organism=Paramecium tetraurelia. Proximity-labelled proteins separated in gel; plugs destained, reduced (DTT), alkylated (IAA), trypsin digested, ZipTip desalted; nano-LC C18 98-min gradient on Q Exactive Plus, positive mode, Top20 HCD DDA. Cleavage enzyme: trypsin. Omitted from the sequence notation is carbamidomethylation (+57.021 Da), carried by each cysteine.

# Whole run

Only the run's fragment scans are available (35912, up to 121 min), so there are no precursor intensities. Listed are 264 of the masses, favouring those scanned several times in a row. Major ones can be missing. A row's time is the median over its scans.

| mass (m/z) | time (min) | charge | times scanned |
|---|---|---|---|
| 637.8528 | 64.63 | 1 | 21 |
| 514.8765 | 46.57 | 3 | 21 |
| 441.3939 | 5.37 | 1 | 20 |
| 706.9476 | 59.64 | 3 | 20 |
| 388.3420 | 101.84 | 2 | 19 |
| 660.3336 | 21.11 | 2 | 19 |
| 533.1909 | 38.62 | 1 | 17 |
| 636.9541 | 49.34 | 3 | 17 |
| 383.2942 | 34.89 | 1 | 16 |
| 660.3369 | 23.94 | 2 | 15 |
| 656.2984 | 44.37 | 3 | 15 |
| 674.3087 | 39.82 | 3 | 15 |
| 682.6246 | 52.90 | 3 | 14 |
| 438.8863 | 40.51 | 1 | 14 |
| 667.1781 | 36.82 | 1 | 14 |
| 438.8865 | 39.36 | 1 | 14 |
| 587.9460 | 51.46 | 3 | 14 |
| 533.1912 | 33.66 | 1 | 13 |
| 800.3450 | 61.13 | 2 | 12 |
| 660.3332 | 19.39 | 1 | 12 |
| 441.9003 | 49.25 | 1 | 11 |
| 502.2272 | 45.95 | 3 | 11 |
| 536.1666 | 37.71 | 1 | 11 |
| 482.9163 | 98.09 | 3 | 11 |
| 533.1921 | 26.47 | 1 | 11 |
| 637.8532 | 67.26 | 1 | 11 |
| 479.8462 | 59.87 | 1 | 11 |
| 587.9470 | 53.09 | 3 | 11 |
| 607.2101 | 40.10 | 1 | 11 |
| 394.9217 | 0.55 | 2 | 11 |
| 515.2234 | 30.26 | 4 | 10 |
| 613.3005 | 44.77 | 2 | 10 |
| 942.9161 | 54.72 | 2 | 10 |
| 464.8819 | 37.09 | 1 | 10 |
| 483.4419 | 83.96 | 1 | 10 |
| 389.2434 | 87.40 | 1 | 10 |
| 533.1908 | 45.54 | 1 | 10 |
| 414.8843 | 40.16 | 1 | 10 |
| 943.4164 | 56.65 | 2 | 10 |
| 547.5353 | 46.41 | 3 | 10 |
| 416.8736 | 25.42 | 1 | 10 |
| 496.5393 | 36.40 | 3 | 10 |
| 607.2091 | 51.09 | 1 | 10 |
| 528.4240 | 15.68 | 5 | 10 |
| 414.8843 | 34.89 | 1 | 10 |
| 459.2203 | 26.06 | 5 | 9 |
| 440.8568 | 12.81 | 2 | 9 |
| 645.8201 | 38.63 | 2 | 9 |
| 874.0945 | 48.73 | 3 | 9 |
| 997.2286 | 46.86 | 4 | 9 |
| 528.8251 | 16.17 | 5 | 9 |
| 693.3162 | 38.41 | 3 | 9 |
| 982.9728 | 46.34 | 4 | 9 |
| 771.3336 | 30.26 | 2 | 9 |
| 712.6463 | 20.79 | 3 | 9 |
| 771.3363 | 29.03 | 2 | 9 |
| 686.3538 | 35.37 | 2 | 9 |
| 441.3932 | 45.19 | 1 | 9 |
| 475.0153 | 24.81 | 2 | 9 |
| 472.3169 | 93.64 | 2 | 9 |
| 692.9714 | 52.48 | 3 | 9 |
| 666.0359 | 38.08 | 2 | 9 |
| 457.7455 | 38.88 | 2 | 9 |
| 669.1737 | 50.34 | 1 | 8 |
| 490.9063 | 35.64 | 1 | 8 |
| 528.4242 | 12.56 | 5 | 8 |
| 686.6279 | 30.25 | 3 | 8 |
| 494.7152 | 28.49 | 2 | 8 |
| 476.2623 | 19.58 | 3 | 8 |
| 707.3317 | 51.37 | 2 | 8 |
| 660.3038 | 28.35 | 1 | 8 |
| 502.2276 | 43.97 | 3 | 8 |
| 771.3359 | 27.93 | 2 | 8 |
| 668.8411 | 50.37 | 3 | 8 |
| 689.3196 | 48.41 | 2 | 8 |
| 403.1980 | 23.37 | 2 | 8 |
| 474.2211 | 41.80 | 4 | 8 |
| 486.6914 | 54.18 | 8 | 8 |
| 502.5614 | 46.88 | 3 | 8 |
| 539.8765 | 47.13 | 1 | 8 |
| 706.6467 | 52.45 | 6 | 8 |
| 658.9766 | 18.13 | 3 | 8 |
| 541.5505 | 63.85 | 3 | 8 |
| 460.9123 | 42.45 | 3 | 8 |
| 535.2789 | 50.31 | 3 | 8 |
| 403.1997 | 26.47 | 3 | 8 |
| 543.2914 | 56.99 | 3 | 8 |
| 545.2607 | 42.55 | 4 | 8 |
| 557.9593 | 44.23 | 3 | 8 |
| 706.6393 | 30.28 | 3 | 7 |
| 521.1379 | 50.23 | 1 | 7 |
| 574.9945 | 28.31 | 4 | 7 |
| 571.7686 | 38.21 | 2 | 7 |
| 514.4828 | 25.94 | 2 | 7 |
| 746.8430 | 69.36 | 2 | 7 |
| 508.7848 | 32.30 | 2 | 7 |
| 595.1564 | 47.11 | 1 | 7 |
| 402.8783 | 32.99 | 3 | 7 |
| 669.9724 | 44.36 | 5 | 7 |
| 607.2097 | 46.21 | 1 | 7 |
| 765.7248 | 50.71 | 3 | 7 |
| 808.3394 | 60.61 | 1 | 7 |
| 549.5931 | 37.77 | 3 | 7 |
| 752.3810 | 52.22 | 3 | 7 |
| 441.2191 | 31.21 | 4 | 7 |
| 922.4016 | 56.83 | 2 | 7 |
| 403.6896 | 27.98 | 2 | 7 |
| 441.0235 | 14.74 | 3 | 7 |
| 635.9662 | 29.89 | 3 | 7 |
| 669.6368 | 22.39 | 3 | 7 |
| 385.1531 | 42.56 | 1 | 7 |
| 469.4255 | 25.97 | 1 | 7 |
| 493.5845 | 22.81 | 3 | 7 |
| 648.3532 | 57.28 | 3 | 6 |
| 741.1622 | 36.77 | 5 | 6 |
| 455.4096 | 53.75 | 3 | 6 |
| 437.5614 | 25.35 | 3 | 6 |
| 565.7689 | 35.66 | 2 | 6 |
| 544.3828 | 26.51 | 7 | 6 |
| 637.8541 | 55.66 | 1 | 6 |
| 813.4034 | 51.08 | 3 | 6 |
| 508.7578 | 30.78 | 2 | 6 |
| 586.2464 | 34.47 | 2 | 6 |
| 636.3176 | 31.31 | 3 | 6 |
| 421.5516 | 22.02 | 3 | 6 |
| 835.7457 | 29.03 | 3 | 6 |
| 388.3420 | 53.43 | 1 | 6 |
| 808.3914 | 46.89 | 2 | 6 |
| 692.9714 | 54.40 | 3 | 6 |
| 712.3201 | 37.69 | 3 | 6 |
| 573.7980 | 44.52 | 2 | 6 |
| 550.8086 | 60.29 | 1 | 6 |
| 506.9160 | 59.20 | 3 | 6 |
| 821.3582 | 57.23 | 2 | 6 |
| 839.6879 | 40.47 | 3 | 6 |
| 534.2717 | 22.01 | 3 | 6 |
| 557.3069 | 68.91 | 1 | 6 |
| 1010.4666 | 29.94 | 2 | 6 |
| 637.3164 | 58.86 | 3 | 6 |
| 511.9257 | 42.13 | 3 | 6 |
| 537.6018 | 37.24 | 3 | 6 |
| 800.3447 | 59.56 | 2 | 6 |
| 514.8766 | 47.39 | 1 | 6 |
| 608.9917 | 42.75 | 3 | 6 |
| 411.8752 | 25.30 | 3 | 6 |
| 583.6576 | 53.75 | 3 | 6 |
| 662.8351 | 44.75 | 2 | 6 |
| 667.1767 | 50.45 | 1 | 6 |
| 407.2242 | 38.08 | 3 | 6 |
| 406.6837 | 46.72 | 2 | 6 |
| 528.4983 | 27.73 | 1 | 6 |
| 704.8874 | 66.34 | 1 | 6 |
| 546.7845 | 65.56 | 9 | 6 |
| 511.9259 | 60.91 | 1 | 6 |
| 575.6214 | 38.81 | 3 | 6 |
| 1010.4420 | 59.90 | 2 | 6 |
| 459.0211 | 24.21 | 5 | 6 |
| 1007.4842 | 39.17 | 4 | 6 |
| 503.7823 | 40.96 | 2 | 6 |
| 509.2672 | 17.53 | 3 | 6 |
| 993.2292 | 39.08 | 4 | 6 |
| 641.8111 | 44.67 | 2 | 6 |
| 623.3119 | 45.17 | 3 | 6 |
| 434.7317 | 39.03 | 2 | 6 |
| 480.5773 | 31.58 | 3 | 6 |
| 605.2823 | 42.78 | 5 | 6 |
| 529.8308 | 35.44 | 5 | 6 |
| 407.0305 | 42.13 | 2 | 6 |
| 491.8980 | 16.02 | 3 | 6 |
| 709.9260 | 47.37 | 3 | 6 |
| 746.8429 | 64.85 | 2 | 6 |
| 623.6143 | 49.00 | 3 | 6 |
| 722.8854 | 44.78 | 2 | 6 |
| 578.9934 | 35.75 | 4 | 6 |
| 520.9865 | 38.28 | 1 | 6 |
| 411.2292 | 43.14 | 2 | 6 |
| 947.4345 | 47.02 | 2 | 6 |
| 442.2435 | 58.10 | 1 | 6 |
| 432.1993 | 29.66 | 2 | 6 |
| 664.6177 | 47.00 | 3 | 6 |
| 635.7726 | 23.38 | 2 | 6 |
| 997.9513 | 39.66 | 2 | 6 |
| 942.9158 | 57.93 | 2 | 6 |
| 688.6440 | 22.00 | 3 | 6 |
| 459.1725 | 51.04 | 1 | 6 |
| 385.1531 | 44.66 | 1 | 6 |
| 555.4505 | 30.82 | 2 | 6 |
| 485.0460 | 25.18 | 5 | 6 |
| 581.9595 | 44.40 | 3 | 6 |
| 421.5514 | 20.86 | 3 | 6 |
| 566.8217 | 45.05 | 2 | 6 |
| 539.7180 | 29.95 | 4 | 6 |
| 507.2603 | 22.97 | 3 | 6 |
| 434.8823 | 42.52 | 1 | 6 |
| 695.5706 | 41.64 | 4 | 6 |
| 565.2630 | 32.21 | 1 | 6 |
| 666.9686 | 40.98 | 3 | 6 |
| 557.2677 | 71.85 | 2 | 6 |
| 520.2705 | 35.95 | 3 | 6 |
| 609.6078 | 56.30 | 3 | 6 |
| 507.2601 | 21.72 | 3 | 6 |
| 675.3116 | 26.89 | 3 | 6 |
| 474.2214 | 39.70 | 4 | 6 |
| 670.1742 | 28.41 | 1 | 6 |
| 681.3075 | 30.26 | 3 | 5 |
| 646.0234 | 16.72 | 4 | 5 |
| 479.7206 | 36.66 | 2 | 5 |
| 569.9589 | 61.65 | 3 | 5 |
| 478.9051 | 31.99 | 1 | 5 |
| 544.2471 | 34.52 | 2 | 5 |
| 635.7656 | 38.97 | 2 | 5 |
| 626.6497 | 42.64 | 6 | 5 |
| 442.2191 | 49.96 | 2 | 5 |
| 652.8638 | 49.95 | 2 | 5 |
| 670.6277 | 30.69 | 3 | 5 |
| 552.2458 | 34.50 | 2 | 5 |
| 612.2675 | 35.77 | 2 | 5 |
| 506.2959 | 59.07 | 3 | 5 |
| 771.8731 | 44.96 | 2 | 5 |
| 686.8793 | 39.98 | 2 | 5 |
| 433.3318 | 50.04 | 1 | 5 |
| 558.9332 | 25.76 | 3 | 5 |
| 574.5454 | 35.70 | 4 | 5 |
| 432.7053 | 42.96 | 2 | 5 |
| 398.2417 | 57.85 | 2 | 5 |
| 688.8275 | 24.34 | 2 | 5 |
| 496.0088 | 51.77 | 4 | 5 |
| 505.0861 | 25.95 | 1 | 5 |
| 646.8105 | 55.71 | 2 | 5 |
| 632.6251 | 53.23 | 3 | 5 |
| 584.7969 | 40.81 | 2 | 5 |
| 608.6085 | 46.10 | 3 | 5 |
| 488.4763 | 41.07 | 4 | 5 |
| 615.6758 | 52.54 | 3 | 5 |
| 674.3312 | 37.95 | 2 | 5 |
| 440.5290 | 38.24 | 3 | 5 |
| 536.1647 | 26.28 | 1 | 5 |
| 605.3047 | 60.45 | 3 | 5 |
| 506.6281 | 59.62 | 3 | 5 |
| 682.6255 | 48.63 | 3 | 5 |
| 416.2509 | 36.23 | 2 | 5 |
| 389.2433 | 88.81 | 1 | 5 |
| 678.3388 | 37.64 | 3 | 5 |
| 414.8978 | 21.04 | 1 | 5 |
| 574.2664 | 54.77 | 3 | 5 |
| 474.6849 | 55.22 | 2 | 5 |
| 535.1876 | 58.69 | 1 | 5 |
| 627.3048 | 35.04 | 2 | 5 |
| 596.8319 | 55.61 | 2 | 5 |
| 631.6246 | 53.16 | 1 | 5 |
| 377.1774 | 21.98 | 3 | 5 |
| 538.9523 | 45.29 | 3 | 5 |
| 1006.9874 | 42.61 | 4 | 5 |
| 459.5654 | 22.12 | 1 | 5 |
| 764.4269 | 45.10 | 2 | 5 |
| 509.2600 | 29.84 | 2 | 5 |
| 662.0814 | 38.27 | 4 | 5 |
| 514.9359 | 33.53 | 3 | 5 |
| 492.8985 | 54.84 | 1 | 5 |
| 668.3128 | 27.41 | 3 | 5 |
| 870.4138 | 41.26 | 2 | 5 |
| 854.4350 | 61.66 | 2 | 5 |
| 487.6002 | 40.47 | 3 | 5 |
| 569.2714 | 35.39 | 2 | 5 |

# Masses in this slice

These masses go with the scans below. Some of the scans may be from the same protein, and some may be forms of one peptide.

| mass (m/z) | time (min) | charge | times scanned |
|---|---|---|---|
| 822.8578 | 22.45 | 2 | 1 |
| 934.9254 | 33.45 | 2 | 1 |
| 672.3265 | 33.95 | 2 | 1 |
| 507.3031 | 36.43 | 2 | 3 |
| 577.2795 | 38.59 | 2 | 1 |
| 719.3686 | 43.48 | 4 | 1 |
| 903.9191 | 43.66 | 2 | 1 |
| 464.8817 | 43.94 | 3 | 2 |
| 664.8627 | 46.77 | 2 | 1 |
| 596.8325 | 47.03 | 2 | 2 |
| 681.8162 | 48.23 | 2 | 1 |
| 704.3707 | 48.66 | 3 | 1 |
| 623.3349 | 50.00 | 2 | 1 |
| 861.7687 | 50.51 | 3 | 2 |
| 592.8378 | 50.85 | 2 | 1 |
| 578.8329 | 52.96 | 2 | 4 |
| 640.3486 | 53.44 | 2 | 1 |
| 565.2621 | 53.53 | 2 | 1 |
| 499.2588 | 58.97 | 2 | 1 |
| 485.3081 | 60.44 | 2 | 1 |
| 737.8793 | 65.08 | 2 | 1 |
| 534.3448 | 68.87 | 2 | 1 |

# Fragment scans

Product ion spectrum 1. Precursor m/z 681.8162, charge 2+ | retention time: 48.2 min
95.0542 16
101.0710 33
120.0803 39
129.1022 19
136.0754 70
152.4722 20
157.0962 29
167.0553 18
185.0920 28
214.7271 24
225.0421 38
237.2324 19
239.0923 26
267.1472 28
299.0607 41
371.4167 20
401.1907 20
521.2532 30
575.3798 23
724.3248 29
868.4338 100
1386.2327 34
Candidates, best first:
  SPYM(+15.99)FSIGDTTK - 90%
Peaks accounted for:
521.2532 → y5
868.4338 → y8 +FSI
185.0920 → b2 +SP
129.1022 → y1-H2O
157.0962 → a2
120.0803 → immonium F
136.0754 → immonium Y

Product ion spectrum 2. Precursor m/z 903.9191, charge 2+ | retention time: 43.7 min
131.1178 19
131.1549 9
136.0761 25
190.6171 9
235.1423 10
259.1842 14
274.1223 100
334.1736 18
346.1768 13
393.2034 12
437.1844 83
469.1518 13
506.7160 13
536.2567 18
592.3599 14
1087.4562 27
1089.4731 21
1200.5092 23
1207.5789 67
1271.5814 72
Candidates, best first:
  LCYVALDYEEEM(+15.99)KK - 90%
Peaks accounted for:
1087.4562 → y8
1271.5814 → y10 +AL
274.1223 → b2 +LC
437.1844 → b3 +Y
536.2567 → b4 +V
1207.5789 → y10-CH4SO
334.1736 → internal YVA
136.0761 → immonium Y

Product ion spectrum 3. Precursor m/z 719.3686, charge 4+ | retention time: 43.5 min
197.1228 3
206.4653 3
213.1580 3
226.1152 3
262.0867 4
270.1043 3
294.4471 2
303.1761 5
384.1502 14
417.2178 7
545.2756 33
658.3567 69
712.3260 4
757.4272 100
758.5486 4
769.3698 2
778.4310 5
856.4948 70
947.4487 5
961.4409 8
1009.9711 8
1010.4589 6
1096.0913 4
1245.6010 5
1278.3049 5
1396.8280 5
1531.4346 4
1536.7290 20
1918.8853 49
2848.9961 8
Candidates, best first:
  YKESAANNRPYELPDGNVVVIQNQR - 90%
Peaks accounted for:
303.1761 → y2 +QR
417.2178 → y3 +N
545.2756 → y4 +Q
658.3567 → y5 +I
757.4272 → y6 +V
856.4948 → y7 +V
712.3260 → b12++
1536.7290 → b13 +L
1009.9711 → b18++
213.1580 → internal VI
270.1043 → internal PDG
384.1502 → internal PDGN

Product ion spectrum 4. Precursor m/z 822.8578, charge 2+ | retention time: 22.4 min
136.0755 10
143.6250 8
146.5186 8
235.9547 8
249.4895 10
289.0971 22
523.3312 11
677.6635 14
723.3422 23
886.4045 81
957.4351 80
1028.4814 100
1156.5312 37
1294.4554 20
Candidates, best first:
  AECQQAAYEYQQR - 90%
Peaks accounted for:
723.3422 → y5
886.4045 → y6 +Y
957.4351 → y7 +A
1028.4814 → y8 +A
1156.5312 → y9 +Q
289.0971 → internal CQ
136.0755 → immonium Y

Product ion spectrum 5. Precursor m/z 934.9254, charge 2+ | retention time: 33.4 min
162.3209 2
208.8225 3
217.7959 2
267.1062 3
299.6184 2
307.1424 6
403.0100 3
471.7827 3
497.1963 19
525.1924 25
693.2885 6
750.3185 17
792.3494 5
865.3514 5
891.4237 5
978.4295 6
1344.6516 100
Candidates, best first:
  (+42.01)-SEEHPAVVIDNGSGQCK - 90%
Peaks accounted for:
307.1424 → y2 +CK
750.3185 → y7
865.3514 → y8 +D
978.4295 → y9 +I
1344.6516 → y13
525.1924 → b4
693.2885 → b6 +PA
792.3494 → b7 +V
891.4237 → b8 +V
497.1963 → a4
267.1062 → internal EH

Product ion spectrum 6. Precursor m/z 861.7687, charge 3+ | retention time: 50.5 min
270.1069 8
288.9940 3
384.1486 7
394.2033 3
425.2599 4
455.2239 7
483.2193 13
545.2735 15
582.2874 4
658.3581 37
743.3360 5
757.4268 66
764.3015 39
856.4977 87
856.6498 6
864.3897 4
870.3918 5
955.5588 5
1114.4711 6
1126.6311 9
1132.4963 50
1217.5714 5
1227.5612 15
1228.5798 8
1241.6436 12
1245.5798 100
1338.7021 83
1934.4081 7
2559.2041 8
Against scan 3, this peptide measures about 291.16 Da lighter. Shared peaks include that scan's y4, y5, y6 and y7. Moved by the same mass, divided by the ion's charge: scan 3's b13 to 1245.5798 (b11 here), b18++ to 864.3897 (b16++ here).
Candidates, best first:
  ESAANNRPYELPDGNVVVIQNQR - 90%
Peaks accounted for:
545.2735 → y4
658.3581 → y5 +I
757.4268 → y6 +V
856.4977 → y7 +V
955.5588 → y8 +V
1126.6311 → y10 +GN
1241.6436 → y11 +D
1338.7021 → y12 +P
743.3360 → b7
1132.4963 → b10 +PYE
1245.5798 → b11 +L
864.3897 → b16++
270.1069 → b3-H2O
1114.4711 → b10-H2O
1227.5612 → b11-H2O
384.1486 → internal PDGN
483.2193 → internal PDGNV
582.2874 → internal PDGNVV

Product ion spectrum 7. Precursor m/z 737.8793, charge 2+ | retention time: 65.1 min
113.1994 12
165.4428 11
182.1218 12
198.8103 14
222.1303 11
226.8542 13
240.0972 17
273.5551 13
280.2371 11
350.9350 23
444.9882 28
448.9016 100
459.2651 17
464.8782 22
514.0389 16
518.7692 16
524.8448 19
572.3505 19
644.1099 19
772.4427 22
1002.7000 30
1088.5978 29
Candidates, best first:
  (+42.01)-SQESQTSLLGNLR - 90%
Peaks accounted for:
459.2651 → y4
572.3505 → y5 +L
1088.5978 → y10
240.0972 → b2-H2O

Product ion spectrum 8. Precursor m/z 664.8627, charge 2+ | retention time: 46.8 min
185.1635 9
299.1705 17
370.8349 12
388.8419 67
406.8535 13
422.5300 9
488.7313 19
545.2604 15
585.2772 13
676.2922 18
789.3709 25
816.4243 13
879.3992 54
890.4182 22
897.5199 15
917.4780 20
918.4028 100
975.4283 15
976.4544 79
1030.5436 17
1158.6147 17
Candidates, best first: no reliable match

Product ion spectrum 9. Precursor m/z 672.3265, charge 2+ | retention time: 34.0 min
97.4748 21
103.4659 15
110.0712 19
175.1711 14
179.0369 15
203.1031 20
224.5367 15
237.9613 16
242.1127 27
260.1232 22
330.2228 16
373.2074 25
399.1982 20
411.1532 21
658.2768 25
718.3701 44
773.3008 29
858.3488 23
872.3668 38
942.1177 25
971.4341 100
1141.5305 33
Candidates, best first:
  TTGIVVDSGDGVSH - 99%
Peaks accounted for:
399.1982 → y4
658.2768 → y7 +SGD
773.3008 → y8 +D
872.3668 → y9 +V
971.4341 → y10 +V
1141.5305 → y12 +GI
203.1031 → b2 +TT
260.1232 → b3 +G
373.2074 → b4 +I
242.1127 → b3-H2O
110.0712 → immonium H

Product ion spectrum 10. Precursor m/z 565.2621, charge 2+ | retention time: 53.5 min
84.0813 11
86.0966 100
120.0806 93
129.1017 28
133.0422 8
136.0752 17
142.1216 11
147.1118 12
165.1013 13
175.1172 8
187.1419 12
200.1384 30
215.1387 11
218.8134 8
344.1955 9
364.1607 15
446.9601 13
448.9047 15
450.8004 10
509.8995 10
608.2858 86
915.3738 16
Candidates, best first:
  LTFCPFCGK - 75%
Peaks accounted for:
147.1118 → y1 +K
364.1607 → y3 +CG
608.2858 → y5 +PF
915.3738 → y7 +FC
215.1387 → b2 +LT
129.1017 → y1-H2O
344.1955 → b3-H2O
187.1419 → a2
84.0813 → immonium K-NH3
86.0966 → immonium L/I
120.0806 → immonium F
133.0422 → immonium C(cam)

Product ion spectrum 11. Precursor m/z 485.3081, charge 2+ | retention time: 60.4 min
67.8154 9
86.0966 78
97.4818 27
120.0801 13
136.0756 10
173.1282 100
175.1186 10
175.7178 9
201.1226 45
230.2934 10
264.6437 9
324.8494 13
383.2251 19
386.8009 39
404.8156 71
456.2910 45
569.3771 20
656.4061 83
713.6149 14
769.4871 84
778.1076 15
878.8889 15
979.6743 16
Candidates, best first:
  SIISIPAIR - 99%
Peaks accounted for:
175.1186 → y1 +R
456.2910 → y4 +PAI
569.3771 → y5 +I
656.4061 → y6 +S
769.4871 → y7 +I
201.1226 → b2 +SI
383.2251 → b4-H2O
173.1282 → a2
86.0966 → immonium L/I

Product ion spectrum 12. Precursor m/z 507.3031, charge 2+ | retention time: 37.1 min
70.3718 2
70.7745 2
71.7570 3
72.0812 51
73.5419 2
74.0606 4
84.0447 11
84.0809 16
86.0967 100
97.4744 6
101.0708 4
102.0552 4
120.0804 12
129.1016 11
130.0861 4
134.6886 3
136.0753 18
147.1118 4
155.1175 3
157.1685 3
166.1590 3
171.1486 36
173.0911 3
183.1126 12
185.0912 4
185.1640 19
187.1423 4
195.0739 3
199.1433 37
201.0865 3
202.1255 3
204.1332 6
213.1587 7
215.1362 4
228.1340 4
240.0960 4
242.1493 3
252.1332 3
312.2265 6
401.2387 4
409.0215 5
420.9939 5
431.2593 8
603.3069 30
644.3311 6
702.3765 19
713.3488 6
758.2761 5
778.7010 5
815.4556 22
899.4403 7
Candidates, best first:
  VVLVGDAGVGK - 99%
Peaks accounted for:
147.1118 → y1 +K
204.1332 → y2 +G
431.2593 → y5 +AGV
603.3069 → y7 +GD
702.3765 → y8 +V
815.4556 → y9 +L
199.1433 → b2 +VV
312.2265 → b3 +L
129.1016 → y1-H2O
130.0861 → y1-NH3
171.1486 → a2
185.1640 → internal VL-CO
213.1587 → internal VL
228.1340 → internal AGV
72.0812 → immonium V
84.0809 → immonium K-NH3
86.0967 → immonium L/I

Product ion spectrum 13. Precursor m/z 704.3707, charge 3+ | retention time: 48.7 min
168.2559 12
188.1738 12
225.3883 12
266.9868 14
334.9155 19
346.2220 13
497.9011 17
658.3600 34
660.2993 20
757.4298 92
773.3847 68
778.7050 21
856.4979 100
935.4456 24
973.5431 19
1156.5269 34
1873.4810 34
Against scan 6, the neutral mass is about 472.19 Da lighter. Shared peaks include scan 6's y5, y6 and y7. Shifted by that mass: that scan's b10 to 660.2993 (b5 here), b11 to 773.3847 (b6 here).
Candidates, best first:
  NRPYELPDGNVVVIQNQR - 90%
Peaks accounted for:
658.3600 → y5
757.4298 → y6 +V
856.4979 → y7 +V
660.2993 → b5
773.3847 → b6 +L
1156.5269 → b10

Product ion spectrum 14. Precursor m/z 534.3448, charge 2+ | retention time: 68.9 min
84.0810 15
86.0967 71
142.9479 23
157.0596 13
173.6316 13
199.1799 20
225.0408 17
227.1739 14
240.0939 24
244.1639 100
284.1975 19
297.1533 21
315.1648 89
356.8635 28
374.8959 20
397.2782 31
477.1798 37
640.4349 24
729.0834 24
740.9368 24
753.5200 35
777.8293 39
Candidates, best first:
  NSLILGLIPK - 45%
  NSLIIGLIPK - 45%
The I/L forms fit the peaks equally well.
Peaks accounted for (first sequence):
244.1639 → y2 +PK
640.4349 → y6
753.5200 → y7 +I
315.1648 → b3 +NSL
297.1533 → b3-H2O
199.1799 → internal LI-CO
227.1739 → internal LI
284.1975 → internal ILG
397.2782 → internal LILG
84.0810 → immonium K-NH3
86.0967 → immonium L/I

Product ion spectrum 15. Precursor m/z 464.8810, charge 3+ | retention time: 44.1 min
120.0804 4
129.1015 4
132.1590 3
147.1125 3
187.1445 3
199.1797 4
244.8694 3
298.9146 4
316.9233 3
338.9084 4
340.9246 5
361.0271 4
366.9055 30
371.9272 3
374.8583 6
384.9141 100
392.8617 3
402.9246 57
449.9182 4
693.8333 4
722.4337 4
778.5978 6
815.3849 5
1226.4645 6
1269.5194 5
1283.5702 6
Candidates, best first: no confident match

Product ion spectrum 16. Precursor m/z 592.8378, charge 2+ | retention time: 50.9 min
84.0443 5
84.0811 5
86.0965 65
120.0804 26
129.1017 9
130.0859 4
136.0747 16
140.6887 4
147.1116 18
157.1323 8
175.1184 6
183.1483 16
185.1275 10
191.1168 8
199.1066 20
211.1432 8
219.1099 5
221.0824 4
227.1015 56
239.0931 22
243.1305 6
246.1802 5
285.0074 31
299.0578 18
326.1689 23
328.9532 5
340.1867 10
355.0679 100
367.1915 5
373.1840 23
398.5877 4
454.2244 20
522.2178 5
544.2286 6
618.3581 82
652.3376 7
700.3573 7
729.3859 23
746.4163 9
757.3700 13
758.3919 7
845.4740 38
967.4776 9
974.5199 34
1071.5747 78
Candidates, best first:
  IPEVQPFQVK - 99%
Peaks accounted for:
147.1116 → y1 +K
246.1802 → y2 +V
618.3581 → y5 +PFQ
746.4163 → y6 +Q
845.4740 → y7 +V
974.5199 → y8 +E
1071.5747 → y9 +P
211.1432 → b2 +IP
340.1867 → b3 +E
129.1017 → y1-H2O
130.0859 → y1-NH3
729.3859 → y6-NH3
183.1483 → a2
199.1066 → internal PE-CO
227.1015 → internal PE
326.1689 → internal PEV
373.1840 → internal QPF
454.2244 → internal PEVQ
84.0443 → immonium E-H2O
84.0811 → immonium K-NH3
86.0965 → immonium L/I
120.0804 → immonium F

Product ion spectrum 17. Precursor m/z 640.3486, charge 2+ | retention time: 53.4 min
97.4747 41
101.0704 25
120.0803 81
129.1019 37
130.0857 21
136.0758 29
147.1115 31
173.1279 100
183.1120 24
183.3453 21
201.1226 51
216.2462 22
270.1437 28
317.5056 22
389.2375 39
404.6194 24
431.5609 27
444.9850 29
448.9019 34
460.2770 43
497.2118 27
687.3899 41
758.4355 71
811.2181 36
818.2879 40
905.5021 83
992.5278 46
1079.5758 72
Candidates, best first:
  LSSSFANIALEK - 99%
Peaks accounted for:
147.1115 → y1 +K
389.2375 → y3 +LE
460.2770 → y4 +A
687.3899 → y6 +NI
758.4355 → y7 +A
905.5021 → y8 +F
992.5278 → y9 +S
1079.5758 → y10 +S
201.1226 → b2 +LS
129.1019 → y1-H2O
130.0857 → y1-NH3
183.1120 → b2-H2O
270.1437 → b3-H2O
173.1279 → a2
120.0803 → immonium F

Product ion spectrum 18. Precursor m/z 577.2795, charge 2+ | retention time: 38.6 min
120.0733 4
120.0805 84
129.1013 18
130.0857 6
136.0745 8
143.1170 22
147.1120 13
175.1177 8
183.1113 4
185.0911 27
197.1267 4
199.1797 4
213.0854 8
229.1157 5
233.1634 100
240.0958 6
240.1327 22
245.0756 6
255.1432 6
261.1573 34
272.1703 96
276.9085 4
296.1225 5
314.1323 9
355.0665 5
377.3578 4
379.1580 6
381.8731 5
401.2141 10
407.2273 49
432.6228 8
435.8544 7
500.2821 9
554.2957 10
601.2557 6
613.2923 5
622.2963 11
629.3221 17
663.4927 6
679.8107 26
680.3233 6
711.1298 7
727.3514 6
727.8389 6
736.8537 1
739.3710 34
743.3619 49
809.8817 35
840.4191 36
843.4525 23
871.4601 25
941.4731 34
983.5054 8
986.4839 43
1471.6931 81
Candidates, best first:
  DPTTGQFPYK - 99%
Peaks accounted for:
147.1120 → y1 +K
407.2273 → y3 +PY
554.2957 → y4 +F
739.3710 → y6 +GQ
840.4191 → y7 +T
941.4731 → y8 +T
213.0854 → b2 +DP
314.1323 → b3 +T
129.1013 → y1-H2O
130.0857 → y1-NH3
296.1225 → b3-H2O
185.0911 → a2
120.0805 → immonium F
136.0745 → immonium Y

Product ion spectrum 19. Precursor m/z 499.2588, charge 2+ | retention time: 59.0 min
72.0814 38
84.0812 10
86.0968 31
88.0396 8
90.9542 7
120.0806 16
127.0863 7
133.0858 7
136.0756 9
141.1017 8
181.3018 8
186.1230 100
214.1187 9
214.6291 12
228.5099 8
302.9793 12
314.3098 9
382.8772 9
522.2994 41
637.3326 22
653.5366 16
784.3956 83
Candidates, best first:
  NVFDALYR - 90%
Peaks accounted for:
522.2994 → y4
637.3326 → y5 +D
784.3956 → y6 +F
214.1187 → b2 +NV
186.1230 → a2
72.0814 → immonium V
86.0968 → immonium L/I
88.0396 → immonium D
120.0806 → immonium F
136.0756 → immonium Y

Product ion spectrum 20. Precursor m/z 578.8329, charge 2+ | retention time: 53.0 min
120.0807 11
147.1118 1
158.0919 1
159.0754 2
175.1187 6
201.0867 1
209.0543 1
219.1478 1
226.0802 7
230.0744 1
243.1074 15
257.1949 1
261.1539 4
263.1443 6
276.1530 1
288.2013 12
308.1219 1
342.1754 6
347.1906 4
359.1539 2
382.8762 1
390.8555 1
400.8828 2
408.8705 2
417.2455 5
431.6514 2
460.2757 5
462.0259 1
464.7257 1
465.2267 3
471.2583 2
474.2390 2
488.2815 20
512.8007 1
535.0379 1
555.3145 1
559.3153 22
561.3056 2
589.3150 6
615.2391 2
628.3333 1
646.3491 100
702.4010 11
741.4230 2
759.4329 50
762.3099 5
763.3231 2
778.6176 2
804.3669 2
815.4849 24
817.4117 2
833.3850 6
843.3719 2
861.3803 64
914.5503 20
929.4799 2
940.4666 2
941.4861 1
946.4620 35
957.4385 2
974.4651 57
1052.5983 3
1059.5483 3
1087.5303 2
Candidates, best first:
  NQVLLELAEK - 99%
Peaks accounted for:
147.1118 → y1 +K
276.1530 → y2 +E
347.1906 → y3 +A
460.2757 → y4 +L
589.3150 → y5 +E
702.4010 → y6 +L
815.4849 → y7 +L
914.5503 → y8 +V
243.1074 → b2 +NQ
342.1754 → b3 +V
512.8007 → y9-H2O++
226.0802 → b2-NH3

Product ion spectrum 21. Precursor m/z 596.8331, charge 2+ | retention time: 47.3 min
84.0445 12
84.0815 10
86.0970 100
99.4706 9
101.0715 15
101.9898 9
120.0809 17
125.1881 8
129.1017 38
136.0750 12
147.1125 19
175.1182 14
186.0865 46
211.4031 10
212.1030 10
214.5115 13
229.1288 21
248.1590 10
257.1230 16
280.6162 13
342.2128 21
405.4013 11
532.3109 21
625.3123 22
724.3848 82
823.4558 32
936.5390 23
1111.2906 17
Candidates, best first:
  AGGALVVYDVTK - 99%
Peaks accounted for:
147.1125 → y1 +K
248.1590 → y2 +T
625.3123 → y5 +YDV
724.3848 → y6 +V
823.4558 → y7 +V
936.5390 → y8 +L
186.0865 → b3 +AGG
257.1230 → b4 +A
129.1017 → y1-H2O
101.0715 → a2
229.1288 → a4
84.0815 → immonium K-NH3
86.0970 → immonium L/I
136.0750 → immonium Y

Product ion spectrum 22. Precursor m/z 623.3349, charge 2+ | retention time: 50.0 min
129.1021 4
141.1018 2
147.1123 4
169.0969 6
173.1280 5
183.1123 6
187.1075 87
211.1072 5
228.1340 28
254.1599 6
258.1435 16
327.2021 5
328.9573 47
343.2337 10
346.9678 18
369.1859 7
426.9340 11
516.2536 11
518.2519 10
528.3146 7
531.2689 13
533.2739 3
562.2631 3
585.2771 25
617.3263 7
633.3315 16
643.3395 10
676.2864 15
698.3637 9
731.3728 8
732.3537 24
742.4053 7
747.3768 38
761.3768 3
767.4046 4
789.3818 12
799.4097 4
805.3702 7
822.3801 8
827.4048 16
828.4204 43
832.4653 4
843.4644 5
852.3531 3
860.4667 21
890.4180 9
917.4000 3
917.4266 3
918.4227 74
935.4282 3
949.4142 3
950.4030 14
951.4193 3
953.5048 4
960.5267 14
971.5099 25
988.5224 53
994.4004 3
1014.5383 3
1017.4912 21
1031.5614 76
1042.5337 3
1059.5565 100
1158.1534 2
Candidates, best first:
  RLFTDNLQAPA - 98%
Peaks accounted for:
187.1075 → y2 +PA
258.1435 → y3 +A
633.3315 → b5
747.3768 → b6 +N
860.4667 → b7 +L
988.5224 → b8 +Q
1059.5565 → b9 +A
169.0969 → y2-H2O
971.5099 → b8-NH3
1042.5337 → b9-NH3
832.4653 → a7
960.5267 → a8
1031.5614 → a9

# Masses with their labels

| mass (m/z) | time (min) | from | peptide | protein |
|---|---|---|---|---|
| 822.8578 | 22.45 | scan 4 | AECQQAAYEYQQR | Trichocyst matrix protein (A0CSI0) |
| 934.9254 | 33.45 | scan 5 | (+42.01)-SEEHPAVVIDNGSGQCK | act1-1 |
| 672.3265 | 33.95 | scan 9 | TTGIVVDSGDGVSH | act1-1 |
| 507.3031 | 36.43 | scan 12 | VVLVGDAGVGK | Uncharacterized protein (A0E5M1) |
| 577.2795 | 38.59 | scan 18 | DPTTGQFPYK | Mitochondrial 2-oxoglutarate/malate carrier protein (A0C0Z3) |
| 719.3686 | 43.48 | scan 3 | YKESAANNRPYELPDGNVVVIQNQR | act1-1 |
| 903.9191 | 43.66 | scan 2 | LCYVALDYEEEM(+15.99)KK | act1-1 |
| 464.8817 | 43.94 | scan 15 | unknown | - |
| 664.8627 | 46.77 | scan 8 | unknown | - |
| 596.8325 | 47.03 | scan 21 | AGGALVVYDVTK | Uncharacterized protein (A0E5M1) |
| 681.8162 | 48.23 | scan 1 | SPYM(+15.99)FSIGDTTK | E1 ubiquitin-activating enzyme (A0E0I6) |
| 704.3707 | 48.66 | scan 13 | NRPYELPDGNVVVIQNQR | act1-1 |
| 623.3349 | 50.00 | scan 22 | RLFTDNLQAPA | Trichocyst matrix protein (A0CSI0) |
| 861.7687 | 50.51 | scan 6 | ESAANNRPYELPDGNVVVIQNQR | act1-1 |
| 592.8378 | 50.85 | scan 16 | IPEVQPFQVK | E1 ubiquitin-activating enzyme (A0E0I6) |
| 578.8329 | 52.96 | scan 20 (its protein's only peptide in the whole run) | NQVLLELAEK | Transmembrane protein (A0C2J5) (rests on one peptide) |
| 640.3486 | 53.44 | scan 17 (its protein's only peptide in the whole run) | LSSSFANIALEK | CAAX prenyl protease 2/Lysostaphin resistance protein A-like domain-containing protein (A0BQ36) (rests on one peptide) |
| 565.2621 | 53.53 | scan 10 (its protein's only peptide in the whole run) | LTFCPFCGK (uncertain) | CCHC-type domain-containing protein (A0D0K1), if the peptide is right (rests on one peptide) |
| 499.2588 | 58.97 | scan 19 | NVFDALYR | Mitochondrial 2-oxoglutarate/malate carrier protein (A0C0Z3) |
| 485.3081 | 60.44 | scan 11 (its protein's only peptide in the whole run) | SIISIPAIR | DNA/RNA-binding protein Alba-like domain-containing protein (A0DIW9) (rests on one peptide) |
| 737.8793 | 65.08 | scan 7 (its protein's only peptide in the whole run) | (+42.01)-SQESQTSLLGNLR | DRPC2 (rests on one peptide) |
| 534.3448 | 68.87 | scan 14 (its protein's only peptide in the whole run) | NSLILGLIPK (I or L uncertain) | Uncharacterized protein (A0CX94) (rests on one peptide) |

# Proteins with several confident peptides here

- Scans 1 and 16: 2 peptides of E1 ubiquitin-activating enzyme (GSPATT00021971001, A0E0I6). These scans cover residues 230-241 and 841-850 of its 1032 residues.
- Scans 2, 3, 5, 6, 9 and 13: 6 peptides of Actin 1 isoform 1 (act1-1, Q867E9). These scans cover residues 2-18, 148-161 and 216-254 of its 375 residues.
- Scans 4 and 22: 2 peptides of Trichocyst matrix protein (GSPATT00010019001, A0CSI0). These scans cover residues 165-175 and 328-340 of its 382 residues.
- Scans 12 and 21: 2 peptides of Uncharacterized protein (GSPATT00003449001, A0E5M1). These scans cover residues 15-25 and 86-97 of its 219 residues.
- Scans 18 and 19: 2 peptides of Mitochondrial 2-oxoglutarate/malate carrier protein (GSPATT00033936001, A0C0Z3). These scans cover residues 151-158 and 242-251 of its 305 residues.